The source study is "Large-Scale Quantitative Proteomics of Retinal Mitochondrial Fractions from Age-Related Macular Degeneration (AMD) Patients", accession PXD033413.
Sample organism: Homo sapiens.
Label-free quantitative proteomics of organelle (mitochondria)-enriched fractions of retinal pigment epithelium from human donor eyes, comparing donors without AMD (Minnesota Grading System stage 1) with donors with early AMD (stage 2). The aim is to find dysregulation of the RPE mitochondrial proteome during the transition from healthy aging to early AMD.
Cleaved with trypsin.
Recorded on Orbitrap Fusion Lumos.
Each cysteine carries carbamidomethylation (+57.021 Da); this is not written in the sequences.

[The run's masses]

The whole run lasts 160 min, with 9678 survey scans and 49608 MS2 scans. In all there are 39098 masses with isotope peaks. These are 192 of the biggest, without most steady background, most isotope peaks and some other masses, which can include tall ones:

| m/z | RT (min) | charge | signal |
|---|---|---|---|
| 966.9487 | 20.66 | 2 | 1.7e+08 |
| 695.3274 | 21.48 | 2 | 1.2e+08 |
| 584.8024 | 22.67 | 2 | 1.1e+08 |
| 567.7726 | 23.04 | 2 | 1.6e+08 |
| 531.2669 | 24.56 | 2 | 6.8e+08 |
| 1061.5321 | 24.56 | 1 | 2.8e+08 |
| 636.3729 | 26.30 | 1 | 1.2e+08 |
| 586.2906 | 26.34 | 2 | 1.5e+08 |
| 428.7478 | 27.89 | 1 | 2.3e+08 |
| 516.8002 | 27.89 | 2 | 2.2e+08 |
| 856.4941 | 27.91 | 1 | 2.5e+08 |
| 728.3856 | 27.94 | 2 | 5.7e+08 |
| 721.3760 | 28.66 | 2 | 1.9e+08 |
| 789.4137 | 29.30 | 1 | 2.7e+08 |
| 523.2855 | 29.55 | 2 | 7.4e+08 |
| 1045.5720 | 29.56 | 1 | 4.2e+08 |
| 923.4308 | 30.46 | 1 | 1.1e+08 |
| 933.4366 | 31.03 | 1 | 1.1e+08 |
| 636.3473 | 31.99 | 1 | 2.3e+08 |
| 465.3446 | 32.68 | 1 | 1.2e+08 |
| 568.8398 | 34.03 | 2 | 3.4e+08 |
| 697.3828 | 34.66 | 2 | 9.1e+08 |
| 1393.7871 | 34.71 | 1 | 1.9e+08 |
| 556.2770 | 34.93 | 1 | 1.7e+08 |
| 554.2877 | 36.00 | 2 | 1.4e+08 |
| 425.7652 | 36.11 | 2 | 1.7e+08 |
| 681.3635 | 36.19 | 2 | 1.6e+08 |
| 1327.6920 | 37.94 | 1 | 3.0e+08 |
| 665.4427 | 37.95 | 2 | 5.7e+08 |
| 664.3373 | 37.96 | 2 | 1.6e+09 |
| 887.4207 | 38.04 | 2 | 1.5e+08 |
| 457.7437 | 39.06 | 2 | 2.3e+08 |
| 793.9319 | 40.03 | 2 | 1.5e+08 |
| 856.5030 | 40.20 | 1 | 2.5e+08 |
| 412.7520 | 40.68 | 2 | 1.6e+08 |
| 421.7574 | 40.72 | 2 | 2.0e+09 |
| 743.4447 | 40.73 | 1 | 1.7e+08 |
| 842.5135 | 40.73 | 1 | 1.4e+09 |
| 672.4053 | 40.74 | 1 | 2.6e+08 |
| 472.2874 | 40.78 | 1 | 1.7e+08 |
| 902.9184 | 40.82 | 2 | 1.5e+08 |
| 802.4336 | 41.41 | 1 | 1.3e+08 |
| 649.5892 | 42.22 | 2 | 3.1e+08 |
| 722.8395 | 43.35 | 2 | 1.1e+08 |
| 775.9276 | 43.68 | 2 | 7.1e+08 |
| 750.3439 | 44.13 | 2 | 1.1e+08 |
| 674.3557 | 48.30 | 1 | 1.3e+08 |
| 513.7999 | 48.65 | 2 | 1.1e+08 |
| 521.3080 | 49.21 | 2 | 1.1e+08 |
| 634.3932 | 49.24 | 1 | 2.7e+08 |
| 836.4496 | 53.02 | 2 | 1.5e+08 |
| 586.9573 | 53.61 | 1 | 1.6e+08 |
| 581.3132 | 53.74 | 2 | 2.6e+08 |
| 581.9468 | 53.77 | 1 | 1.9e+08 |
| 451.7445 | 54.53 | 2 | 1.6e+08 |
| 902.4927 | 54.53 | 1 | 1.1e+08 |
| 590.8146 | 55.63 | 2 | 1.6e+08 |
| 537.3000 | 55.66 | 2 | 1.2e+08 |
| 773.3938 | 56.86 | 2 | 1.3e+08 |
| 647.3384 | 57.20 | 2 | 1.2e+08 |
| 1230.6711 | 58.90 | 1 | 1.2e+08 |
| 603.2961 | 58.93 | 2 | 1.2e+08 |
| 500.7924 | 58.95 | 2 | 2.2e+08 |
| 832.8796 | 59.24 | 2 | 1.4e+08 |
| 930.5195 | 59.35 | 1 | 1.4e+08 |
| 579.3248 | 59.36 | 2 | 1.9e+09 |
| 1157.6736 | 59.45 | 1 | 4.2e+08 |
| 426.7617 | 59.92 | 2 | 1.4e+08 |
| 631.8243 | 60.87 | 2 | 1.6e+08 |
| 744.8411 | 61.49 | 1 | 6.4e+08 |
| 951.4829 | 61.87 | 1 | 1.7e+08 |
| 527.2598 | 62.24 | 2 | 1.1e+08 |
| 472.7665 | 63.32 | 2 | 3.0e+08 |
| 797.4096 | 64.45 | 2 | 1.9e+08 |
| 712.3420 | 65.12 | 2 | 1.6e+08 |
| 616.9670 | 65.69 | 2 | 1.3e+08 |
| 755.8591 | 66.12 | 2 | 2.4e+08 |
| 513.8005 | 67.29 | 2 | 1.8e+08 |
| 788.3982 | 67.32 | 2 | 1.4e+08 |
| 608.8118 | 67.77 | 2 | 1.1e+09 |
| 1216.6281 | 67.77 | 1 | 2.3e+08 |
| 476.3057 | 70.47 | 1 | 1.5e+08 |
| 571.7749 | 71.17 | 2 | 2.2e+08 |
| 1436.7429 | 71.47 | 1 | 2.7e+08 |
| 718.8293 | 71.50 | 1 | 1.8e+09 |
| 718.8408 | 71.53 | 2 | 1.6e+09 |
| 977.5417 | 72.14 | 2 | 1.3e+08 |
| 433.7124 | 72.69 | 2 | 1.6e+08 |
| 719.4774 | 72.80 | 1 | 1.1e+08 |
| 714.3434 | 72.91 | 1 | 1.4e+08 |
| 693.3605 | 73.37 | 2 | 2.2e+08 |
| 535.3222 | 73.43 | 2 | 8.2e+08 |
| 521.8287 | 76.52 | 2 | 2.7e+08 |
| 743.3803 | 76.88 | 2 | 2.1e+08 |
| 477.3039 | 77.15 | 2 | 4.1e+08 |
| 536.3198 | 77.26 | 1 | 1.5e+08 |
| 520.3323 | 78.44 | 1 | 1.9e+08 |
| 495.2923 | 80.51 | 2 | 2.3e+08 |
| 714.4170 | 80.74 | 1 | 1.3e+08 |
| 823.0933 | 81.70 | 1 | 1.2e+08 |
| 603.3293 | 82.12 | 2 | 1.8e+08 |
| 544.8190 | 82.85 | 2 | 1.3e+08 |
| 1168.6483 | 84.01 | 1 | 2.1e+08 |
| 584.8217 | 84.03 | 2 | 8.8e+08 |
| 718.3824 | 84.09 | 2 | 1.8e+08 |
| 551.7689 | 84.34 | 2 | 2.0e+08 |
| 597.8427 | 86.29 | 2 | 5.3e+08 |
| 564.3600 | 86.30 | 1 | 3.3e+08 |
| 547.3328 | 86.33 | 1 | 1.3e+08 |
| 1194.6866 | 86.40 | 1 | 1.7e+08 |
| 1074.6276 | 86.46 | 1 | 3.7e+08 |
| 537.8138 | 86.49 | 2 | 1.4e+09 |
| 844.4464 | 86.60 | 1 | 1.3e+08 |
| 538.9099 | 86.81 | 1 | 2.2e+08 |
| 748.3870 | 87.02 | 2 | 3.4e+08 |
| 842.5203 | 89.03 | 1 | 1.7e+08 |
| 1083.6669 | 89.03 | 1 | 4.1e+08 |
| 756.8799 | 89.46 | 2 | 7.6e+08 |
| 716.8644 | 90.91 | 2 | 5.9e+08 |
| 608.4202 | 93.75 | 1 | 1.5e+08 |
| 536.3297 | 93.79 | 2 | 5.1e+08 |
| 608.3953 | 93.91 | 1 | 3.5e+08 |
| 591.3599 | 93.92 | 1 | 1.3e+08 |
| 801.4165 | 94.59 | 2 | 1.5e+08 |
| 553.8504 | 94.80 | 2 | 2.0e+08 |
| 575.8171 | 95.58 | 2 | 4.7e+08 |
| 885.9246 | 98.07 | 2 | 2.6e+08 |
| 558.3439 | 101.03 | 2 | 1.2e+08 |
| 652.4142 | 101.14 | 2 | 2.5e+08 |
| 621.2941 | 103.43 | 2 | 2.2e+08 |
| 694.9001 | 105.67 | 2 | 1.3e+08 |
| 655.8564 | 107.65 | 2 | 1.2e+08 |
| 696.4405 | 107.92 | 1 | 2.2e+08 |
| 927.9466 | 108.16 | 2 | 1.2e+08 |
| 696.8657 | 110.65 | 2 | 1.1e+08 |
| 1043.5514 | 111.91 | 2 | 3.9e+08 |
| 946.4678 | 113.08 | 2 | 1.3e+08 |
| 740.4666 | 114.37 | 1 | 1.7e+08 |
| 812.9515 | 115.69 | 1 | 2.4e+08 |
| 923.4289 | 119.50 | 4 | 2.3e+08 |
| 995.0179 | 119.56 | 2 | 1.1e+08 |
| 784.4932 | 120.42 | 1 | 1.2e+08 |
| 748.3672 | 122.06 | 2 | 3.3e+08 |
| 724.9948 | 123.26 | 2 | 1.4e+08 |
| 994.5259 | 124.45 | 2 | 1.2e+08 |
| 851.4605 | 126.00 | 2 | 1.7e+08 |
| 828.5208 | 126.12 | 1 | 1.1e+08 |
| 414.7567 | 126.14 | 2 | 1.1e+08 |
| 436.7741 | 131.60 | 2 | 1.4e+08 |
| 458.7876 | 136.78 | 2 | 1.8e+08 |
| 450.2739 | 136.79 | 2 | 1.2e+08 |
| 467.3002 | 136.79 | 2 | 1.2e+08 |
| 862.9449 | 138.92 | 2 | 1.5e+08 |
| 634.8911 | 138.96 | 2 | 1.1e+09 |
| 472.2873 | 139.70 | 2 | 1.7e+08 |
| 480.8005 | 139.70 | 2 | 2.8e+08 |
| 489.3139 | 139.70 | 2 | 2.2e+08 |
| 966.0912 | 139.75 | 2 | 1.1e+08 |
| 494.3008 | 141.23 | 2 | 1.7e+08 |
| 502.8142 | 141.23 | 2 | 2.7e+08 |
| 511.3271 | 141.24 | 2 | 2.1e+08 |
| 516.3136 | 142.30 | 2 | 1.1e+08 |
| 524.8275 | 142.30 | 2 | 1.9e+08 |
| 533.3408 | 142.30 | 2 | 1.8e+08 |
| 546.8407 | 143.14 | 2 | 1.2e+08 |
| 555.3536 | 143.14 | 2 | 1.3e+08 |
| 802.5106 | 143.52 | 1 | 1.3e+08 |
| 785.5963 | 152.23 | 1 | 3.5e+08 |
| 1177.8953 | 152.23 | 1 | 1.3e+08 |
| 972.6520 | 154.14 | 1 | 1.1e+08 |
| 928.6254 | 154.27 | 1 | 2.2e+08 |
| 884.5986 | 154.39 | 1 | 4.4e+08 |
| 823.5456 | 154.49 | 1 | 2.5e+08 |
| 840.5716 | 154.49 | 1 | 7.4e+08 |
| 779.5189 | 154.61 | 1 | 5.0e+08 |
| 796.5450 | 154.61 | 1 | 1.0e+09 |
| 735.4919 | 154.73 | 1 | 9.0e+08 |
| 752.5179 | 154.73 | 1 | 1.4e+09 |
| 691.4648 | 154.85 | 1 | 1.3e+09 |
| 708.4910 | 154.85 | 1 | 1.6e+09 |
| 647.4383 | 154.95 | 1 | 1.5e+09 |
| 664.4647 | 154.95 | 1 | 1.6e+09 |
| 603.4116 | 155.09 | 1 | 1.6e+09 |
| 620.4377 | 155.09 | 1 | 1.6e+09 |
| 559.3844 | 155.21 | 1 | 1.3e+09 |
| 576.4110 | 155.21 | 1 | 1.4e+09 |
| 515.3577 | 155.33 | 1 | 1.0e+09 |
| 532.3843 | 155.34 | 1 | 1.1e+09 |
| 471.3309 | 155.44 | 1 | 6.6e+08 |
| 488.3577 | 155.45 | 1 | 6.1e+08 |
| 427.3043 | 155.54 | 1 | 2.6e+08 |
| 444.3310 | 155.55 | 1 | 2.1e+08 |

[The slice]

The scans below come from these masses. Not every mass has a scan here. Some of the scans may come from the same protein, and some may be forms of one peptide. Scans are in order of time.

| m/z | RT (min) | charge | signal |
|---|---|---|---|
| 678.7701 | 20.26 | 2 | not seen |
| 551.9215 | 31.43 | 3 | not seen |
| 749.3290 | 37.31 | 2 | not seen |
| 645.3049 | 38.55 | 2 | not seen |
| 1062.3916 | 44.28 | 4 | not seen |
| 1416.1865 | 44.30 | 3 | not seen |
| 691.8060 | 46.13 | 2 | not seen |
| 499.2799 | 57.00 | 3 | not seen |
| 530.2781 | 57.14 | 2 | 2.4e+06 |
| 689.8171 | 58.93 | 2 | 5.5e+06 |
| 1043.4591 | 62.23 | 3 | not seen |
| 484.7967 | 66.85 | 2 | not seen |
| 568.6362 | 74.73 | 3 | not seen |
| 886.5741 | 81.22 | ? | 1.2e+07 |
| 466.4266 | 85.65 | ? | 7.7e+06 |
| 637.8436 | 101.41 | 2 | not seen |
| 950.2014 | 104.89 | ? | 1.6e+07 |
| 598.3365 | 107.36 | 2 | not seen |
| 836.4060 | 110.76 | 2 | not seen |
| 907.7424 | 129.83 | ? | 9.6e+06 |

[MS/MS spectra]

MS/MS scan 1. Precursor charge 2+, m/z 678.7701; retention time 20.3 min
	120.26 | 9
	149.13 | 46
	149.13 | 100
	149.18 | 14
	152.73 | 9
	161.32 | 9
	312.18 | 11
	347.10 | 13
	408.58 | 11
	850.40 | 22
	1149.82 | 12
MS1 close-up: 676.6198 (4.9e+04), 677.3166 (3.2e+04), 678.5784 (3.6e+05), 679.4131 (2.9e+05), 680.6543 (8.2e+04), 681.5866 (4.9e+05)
Fragment annotation: y2 +HR (312.18), y7 (850.40), b3 +CDA (347.10)
Top hit: CDACGMNVHHR, probable, 90%

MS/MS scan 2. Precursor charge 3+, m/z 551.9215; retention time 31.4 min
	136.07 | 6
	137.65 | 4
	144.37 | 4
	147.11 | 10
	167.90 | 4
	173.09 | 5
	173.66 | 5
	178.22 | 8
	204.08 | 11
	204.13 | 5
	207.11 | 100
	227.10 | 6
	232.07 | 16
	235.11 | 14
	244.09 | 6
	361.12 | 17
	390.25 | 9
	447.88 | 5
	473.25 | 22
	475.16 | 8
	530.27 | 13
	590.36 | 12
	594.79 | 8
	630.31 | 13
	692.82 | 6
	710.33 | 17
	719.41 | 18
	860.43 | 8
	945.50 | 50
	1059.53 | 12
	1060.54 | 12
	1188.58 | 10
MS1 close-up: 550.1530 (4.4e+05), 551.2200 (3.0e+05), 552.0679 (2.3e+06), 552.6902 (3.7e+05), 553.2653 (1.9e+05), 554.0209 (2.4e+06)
Fragment annotation: y3 +SKR (390.25), y5 +TV (590.36), y6 +E (719.41), y8 +PE (945.50), y8++ (473.25), y9 +N (1059.53), y9++ (530.27), y10 +E (1188.58), y10++ (594.79), y11++ +A (630.31), y12++ +C (710.33), b2 +SF (235.11), a2 (207.11), int(CA-CO) (204.08), int(PE) (227.10), int(CA) (232.07), int(EN) (244.09), int(CAE) (361.12), int(CAEN) (475.16), y9 isotope (1060.54)
Top hit: SFCAENPEETVSKR, secure, 99%

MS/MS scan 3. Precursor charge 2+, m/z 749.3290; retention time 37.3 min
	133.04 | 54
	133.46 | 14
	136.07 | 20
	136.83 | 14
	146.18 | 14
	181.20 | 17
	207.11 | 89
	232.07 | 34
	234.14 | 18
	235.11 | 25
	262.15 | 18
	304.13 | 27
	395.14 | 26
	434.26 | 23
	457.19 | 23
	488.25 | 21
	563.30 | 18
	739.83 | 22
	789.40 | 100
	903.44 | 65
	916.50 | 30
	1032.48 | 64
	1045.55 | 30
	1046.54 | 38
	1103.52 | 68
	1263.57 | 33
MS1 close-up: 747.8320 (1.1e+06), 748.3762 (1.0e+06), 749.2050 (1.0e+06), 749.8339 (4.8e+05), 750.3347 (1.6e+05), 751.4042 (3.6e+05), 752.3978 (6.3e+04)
Against scan 2, this peptide measures about 156.10 Da lighter. The peaks in common include scan 2's b2. Shifted by that mass: that scan's y3 to 234.14 (y2 here), y5 to 434.26 (y4 here), y6 to 563.30 (y5 here), y8 to 789.40 (y7 here), y9 to 903.44 (y8 here).
Fragment annotation: y2 +SK (234.14), y4 +TV (434.26), y5 +E (563.30), y7 +PE (789.40), y8 +N (903.44), y9 +E (1032.48), y10 +A (1103.52), b2 +SF (235.11), b3 +C (395.14), a2 (207.11), int(CA) (232.07), int(PEET) (457.19), immonium C(cam) (133.04)
Top hit: SFCAENPEETVSK, secure, 99%

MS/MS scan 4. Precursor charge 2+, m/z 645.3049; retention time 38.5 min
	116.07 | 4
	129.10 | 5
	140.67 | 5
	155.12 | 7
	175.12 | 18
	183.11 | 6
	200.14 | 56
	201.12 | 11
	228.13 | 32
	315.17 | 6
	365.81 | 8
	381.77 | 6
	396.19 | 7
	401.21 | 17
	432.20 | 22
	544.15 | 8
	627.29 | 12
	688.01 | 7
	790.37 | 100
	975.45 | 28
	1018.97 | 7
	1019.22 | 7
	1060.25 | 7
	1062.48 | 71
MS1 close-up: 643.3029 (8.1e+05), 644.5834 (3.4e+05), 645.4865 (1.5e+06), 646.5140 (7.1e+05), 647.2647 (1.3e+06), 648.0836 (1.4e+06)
Fragment annotation: y1 +R (175.12), y3 +PC (432.20), y6 +PNF (790.37), y8 +GQ (975.45), y9 +S (1062.48), b2 +NL (228.13), b3 +S (315.17), a2 (200.14), int(LS-H2O) (183.11), int(LS) (201.12)
Top hit: NLSGQPNFPCR, secure, 99%

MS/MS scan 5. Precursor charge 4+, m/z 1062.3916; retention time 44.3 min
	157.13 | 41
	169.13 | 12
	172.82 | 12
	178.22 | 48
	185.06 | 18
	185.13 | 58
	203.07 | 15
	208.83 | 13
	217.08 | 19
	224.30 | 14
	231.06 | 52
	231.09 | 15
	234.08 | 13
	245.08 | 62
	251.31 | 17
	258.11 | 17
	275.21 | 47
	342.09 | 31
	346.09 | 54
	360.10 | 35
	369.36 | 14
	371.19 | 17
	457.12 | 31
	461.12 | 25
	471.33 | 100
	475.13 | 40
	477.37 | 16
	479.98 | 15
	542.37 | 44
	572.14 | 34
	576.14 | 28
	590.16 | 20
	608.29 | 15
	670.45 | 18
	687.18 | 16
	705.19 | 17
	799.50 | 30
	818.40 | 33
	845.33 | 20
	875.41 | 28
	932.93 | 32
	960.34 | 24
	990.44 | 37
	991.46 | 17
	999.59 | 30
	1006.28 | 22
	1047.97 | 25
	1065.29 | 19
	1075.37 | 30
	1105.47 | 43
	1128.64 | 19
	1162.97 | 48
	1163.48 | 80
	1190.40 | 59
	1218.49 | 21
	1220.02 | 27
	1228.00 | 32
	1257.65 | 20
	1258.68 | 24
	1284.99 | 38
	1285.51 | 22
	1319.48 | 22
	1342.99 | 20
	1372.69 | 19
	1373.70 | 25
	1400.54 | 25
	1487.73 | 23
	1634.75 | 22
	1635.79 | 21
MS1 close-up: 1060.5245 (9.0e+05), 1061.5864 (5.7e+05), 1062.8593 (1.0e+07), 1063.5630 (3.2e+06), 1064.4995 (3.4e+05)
Fragment annotation: y2 +KK (275.21), y4 +PV (471.33), y5 +A (542.37), y6 +K (670.45), y7 +E (799.50), y9 +AE (999.59), y10 +E (1128.64), y11 +E (1257.65), y12 +D (1372.69), y13 +D (1487.73), y15++ +DF (875.41), y16++ +D (932.93), y17++ +D (990.44), y18++ +D (1047.97), y19++ +D (1105.47), y20++ +D (1162.97), y22++ +DE (1284.99), b2 +LA (185.13), b4 +AD (371.19), b8 (845.33), b9 +D (960.34), b10 +D (1075.37), b11 +D (1190.40), y21-H2O++ (1218.49), a2 (157.13), int(DD-CO) (203.07), int(DE-CO) (217.08), int(DD) (231.06), int(DE) (245.08), int(AAD) (258.11), int(DED-H2O) (342.09), int(DDD) (346.09), int(DED) (360.10), int(DDDD) (461.12), int(DEDD) (475.13), y20++ isotope (1163.48), y12 isotope (1373.70)
Top hit: LAADEDDDDDDEEDDDEDDDDDDFDDEEAEEKAPVKK, secure, 99%

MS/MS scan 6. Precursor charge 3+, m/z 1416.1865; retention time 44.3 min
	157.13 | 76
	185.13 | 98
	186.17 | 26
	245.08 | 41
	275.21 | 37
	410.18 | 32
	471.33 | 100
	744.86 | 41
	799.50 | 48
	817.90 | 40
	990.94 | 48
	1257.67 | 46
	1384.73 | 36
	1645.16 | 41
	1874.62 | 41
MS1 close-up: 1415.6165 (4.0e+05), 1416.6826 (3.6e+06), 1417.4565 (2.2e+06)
Same neutral mass as scan 5, in a different charge state and at about the same time. Recurring here: that scan's b2, y2, y4, y7 and y11.
Fragment annotation: y2 +KK (275.21), y4 +PV (471.33), y7 +EKA (799.50), y11 (1257.67), y14++ +FDD (817.90), b2 +LA (185.13), a2 (157.13), int(DE) (245.08)
Top hit: LAADEDDDDDDEEDDDEDDDDDDFDDEEAEEKAPVKK, uncertain, 60% or other, uncertain, 40%

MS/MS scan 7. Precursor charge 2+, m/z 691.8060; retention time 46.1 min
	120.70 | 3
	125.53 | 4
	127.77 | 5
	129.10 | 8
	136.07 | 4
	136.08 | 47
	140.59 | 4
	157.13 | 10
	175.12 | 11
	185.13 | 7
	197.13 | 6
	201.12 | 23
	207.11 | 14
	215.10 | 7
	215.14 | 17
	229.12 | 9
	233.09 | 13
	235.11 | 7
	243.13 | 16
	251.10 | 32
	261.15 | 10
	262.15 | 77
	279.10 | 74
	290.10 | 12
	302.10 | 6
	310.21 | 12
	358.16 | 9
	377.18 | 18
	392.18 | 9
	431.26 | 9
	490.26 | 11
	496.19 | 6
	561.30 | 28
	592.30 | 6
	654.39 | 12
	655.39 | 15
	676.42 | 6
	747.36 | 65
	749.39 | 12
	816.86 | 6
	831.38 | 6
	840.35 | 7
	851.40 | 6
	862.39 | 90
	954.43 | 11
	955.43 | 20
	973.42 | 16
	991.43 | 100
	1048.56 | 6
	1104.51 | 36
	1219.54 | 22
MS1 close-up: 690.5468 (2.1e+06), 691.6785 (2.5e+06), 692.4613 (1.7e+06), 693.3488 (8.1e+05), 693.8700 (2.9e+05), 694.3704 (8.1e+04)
Fragment annotation: y1 +R (175.12), y2 +S (262.15), y3 +D (377.18), y4 +I (490.26), y5 +A (561.30), y7 +GE (747.36), y8 +D (862.39), y9 +E (991.43), y10 +I (1104.51), y11 +D (1219.54), b2 +YD (279.10), b3 +I (392.18), y9-H2O (973.42), a2 (251.10), int(AI-CO) (157.13), int(AI) (185.13), int(DI-CO) (201.12), int(IE-CO) (215.14), int(DI) (229.12), int(IE) (243.13), int(EDG) (302.10), int(DIE) (358.16), immonium Y (136.08)
Top hit: YDIEDGEAIDSR, secure, 99%

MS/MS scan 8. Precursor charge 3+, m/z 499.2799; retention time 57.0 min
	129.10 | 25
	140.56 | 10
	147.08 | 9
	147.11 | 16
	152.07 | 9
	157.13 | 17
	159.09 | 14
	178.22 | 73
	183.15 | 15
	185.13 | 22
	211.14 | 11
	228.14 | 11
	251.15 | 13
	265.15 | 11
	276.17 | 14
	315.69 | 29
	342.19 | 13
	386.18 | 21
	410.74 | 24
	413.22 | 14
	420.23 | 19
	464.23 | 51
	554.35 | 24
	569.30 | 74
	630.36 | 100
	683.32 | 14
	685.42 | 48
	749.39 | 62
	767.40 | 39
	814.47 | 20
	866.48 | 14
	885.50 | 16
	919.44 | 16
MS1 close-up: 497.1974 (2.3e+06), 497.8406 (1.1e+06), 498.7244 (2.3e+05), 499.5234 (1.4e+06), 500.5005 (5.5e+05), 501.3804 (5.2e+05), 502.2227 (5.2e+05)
Fragment annotation: y1 +K (147.11), y4 +MAA (420.23), y6 +PL (630.36), y6++ (315.69), b5 (569.30), b7 +PT (767.40), b8 +V (866.48), y1-H2O (129.10), b7-H2O (749.39), int(PL-CO) (183.15), int(PL) (211.14), int(PLM) (342.19), int(PLMA) (413.22)
Top hit: LRPSDPTVPLMAAK, probable, 90%

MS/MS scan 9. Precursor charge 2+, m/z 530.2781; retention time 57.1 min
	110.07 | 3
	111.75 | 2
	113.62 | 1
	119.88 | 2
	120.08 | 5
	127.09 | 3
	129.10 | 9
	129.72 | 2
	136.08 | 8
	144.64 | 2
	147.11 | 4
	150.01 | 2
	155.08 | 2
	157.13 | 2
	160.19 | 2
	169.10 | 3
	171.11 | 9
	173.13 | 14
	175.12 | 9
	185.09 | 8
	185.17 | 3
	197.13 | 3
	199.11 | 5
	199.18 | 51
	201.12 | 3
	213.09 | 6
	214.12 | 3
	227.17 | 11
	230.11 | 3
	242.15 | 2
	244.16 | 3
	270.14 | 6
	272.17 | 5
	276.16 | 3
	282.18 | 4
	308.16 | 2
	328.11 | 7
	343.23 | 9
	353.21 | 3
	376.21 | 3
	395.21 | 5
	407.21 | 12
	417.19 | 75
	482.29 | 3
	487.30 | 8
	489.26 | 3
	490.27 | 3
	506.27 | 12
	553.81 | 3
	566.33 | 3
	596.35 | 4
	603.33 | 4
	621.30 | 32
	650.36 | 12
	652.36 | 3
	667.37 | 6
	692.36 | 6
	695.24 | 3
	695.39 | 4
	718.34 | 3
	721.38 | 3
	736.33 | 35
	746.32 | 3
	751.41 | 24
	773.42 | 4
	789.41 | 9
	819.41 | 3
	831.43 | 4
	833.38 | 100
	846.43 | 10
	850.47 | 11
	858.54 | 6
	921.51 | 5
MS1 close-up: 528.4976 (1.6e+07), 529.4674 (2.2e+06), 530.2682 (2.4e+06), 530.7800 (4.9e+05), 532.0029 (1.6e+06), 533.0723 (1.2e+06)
Fragment annotation: y1 +R (175.12), y2 +T (276.16), y3 +M (407.21), y4 +V (506.27), y5 +D (621.30), y6 +D (736.33), y7 +P (833.38), y7++ (417.19), b2 +LI (227.17), a2 (199.18), int(PD-CO) (185.09), int(PD) (213.09), int(PDD) (328.11)
Top hit: LIPDDVMTR, secure, 99%
Looks chimeric with: TPALVNAAVTYSKPR, 3+, precursor 529.97. Ions: b3 (270.14), y2 (272.17), y4 (487.30), y5 (650.36), b7 (667.37), y6 (751.41), y7 (850.47), y8 (921.51)

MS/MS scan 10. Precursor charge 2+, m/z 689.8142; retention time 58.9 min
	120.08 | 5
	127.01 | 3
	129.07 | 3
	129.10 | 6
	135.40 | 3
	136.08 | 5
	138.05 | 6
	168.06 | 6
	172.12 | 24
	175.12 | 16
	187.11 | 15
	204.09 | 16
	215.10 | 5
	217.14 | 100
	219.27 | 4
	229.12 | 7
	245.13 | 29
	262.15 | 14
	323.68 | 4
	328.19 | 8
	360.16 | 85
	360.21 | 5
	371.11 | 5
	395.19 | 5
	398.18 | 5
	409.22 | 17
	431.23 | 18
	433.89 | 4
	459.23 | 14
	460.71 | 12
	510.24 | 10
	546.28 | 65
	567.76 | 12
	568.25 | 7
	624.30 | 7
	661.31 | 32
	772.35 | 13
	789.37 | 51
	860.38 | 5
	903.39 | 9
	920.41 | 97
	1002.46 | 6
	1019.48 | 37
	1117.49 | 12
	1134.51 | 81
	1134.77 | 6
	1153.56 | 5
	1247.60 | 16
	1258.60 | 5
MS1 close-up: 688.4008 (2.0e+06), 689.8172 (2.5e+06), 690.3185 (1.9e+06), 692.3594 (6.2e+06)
Fragment annotation: y1 +R (175.12), y2 +S (262.15), y3 +F (409.22), y4 +H (546.28), y5 +D (661.31), y6 +Q (789.37), y6++ (395.19), y7 +M (920.41), y7++ (460.71), y8 +V (1019.48), y8++ (510.24), y9 +D (1134.51), y9++ (567.76), y10 +L (1247.60), y10++ (624.30), b2 +ML (245.13), b3 +D (360.16), b4 +V (459.23), b9 (1117.49), y6-NH3 (772.35), y7-NH3 (903.39), y8-NH3 (1002.46), a2 (217.14), a4 (431.23), int(DV-CO) (187.11), int(DV) (215.10), int(LD) (229.12), int(LDV) (328.19), immonium F (120.08)
Top hit: MLDVMQDHFSR, secure, 99%

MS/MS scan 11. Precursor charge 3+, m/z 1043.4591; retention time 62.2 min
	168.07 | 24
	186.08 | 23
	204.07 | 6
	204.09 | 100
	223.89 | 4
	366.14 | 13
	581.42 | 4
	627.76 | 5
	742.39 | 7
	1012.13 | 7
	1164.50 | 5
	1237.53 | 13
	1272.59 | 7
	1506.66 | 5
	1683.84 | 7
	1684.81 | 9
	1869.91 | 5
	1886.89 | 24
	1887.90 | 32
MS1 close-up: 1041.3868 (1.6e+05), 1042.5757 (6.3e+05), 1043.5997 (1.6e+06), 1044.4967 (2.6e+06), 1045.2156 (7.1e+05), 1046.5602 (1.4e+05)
Fragment annotation: no assignments
Top hit: unassigned

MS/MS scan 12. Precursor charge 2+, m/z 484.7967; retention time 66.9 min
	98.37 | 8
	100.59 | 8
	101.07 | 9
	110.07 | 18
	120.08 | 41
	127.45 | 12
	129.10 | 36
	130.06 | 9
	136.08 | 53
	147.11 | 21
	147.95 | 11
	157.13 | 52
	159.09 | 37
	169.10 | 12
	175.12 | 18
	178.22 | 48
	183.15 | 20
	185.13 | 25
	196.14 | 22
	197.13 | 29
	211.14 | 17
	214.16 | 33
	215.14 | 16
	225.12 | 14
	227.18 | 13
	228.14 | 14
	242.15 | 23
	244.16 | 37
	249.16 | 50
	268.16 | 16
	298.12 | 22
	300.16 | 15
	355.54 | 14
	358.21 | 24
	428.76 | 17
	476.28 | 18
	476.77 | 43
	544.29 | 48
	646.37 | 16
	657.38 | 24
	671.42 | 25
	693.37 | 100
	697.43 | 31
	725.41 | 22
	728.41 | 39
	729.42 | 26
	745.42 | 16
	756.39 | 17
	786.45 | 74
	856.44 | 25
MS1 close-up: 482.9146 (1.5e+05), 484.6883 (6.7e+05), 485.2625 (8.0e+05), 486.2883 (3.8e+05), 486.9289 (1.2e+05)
Fragment annotation: no assignments
Top hit: none found

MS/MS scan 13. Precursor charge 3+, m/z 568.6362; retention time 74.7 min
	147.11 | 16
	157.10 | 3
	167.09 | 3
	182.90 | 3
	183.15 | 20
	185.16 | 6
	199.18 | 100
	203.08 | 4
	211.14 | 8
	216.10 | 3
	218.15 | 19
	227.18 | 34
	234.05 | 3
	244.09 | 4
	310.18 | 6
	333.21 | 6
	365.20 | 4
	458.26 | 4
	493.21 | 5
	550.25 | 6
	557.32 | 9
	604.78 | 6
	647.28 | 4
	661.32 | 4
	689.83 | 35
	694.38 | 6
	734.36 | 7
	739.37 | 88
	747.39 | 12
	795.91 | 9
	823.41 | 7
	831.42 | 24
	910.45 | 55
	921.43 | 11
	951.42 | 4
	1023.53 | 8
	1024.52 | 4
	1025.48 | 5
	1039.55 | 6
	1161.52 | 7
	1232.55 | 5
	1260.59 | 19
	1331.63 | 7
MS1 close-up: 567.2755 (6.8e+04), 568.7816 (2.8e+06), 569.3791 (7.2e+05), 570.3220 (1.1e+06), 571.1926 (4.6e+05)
Fragment annotation: y1 +K (147.11), y2 +A (218.15), y3++ +D (167.09), y4 +C (493.21), y10++ (604.78), y11++ +L (661.32), y12++ +G (689.83), y13++ +V (739.37), y14++ +I (795.91), b2 +LI (227.18), a2 (199.18), int(VG) (157.10), int(GLMR) (458.26)
Top hit: LIVGLMRPPAYCDAK, secure, 99%
Looks chimeric with: LLSEDFVSVK, 2+, precursor 568.81. Ions: y3 (333.21), y7 (823.41), y8 (910.45), y9 (1023.53)

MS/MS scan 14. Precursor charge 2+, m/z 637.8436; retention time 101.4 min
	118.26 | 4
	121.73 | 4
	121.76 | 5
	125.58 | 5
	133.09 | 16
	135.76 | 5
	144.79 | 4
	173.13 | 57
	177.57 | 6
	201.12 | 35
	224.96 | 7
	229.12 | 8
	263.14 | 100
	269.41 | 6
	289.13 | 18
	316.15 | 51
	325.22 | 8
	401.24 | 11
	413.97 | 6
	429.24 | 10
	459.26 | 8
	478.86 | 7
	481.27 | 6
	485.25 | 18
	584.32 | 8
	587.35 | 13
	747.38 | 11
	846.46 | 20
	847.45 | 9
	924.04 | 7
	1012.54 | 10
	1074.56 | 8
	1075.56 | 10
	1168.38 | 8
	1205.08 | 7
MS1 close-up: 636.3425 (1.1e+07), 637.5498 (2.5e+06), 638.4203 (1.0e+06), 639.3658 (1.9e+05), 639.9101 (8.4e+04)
Fragment annotation: y2 +PF (263.14), y4 +PV (459.26), y5 +K (587.35), y6 +C (747.38), y7 +V (846.46), y9 +DI (1074.56), b2 +SL (201.12), b3 +D (316.15), b4 +I (429.24), b9 (1012.54), a2 (173.13), a4 (401.24), int(LD) (229.12), int(CK) (289.13), int(KPV) (325.22), int(VCKP) (485.25), y9 isotope (1075.56)
Top hit: SLDIVCKPVPF, secure, 99%

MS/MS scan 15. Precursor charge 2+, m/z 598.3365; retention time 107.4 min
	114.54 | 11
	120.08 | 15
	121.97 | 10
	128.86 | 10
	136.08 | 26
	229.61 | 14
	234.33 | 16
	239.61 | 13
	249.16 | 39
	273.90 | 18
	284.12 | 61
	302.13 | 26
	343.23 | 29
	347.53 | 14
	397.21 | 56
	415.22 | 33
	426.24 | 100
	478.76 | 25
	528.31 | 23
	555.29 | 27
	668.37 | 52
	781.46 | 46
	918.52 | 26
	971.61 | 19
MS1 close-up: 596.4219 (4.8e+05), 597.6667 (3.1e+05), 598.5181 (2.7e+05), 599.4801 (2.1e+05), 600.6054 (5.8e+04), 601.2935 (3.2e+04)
Fragment annotation: y4 (426.24), y5 +E (555.29), y6 +L (668.37), y7 +I (781.46), b3 +[+42.0106]-SAT (302.13), b4 +L (415.22), b5 +I (528.31), b3-H2O (284.12), b4-H2O (397.21)
Top hit: [+42.0106]-SATLILEPPGR, secure, 99%

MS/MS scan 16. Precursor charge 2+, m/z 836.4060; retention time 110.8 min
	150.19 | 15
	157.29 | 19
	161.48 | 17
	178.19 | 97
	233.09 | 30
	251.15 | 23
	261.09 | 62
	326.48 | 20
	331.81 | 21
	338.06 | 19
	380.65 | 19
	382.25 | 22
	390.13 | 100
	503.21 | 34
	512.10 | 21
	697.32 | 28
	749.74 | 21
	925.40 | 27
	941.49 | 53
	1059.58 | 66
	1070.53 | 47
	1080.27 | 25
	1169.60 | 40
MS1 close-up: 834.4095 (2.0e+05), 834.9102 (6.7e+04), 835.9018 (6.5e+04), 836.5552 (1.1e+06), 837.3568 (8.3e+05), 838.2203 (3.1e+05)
Fragment annotation: y3 +HIL (382.25), y9 (941.49), y10 +E (1070.53), y11 +V (1169.60), b2 +ME (261.09), b3 +E (390.13), b4 +I (503.21), a2 (233.09), int(LH) (251.15)
Top hit: MEEIVEGCTGALHIL, probable, 90%

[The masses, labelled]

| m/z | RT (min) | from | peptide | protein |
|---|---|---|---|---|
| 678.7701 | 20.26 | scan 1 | CDACGMNVHHR | PRKCQ |
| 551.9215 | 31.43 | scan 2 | SFCAENPEETVSKR | ARR3 |
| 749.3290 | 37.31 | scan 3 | SFCAENPEETVSK | ARR3 |
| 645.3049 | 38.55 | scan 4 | NLSGQPNFPCR | TM9SF3 |
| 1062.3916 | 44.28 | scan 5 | LAADEDDDDDDEEDDDEDDDDDDFDDEEAEEKAPVKK | NPM1 |
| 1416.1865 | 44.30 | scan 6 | LAADEDDDDDDEEDDDEDDDDDDFDDEEAEEKAPVKK (uncertain) | NPM1, if the peptide is right |
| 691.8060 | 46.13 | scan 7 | YDIEDGEAIDSR | IQGAP2 |
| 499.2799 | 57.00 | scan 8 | LRPSDPTVPLMAAK | TTC7A |
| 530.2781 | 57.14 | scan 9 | LIPDDVMTR | AK3 |
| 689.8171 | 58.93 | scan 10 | MLDVMQDHFSR | CLU |
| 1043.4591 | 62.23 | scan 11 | not assigned | - |
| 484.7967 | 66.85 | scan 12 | not assigned | - |
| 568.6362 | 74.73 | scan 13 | LIVGLMRPPAYCDAK | ANXA6 |
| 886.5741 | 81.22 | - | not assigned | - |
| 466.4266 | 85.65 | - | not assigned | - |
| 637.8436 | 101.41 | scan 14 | SLDIVCKPVPF | MRPL15 |
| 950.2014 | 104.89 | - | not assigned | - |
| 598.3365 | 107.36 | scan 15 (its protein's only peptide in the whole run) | [+42.0106]-SATLILEPPGR | ACOT4 (rests on one peptide) |
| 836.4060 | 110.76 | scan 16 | MEEIVEGCTGALHIL | CTNNB1 (or a close relative) |
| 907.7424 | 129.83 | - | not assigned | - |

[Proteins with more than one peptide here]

- Scans 2 and 3: 2 peptides of Arrestin-C (ARR3, P36575). These scans cover residues 145-158 of its 388 residues.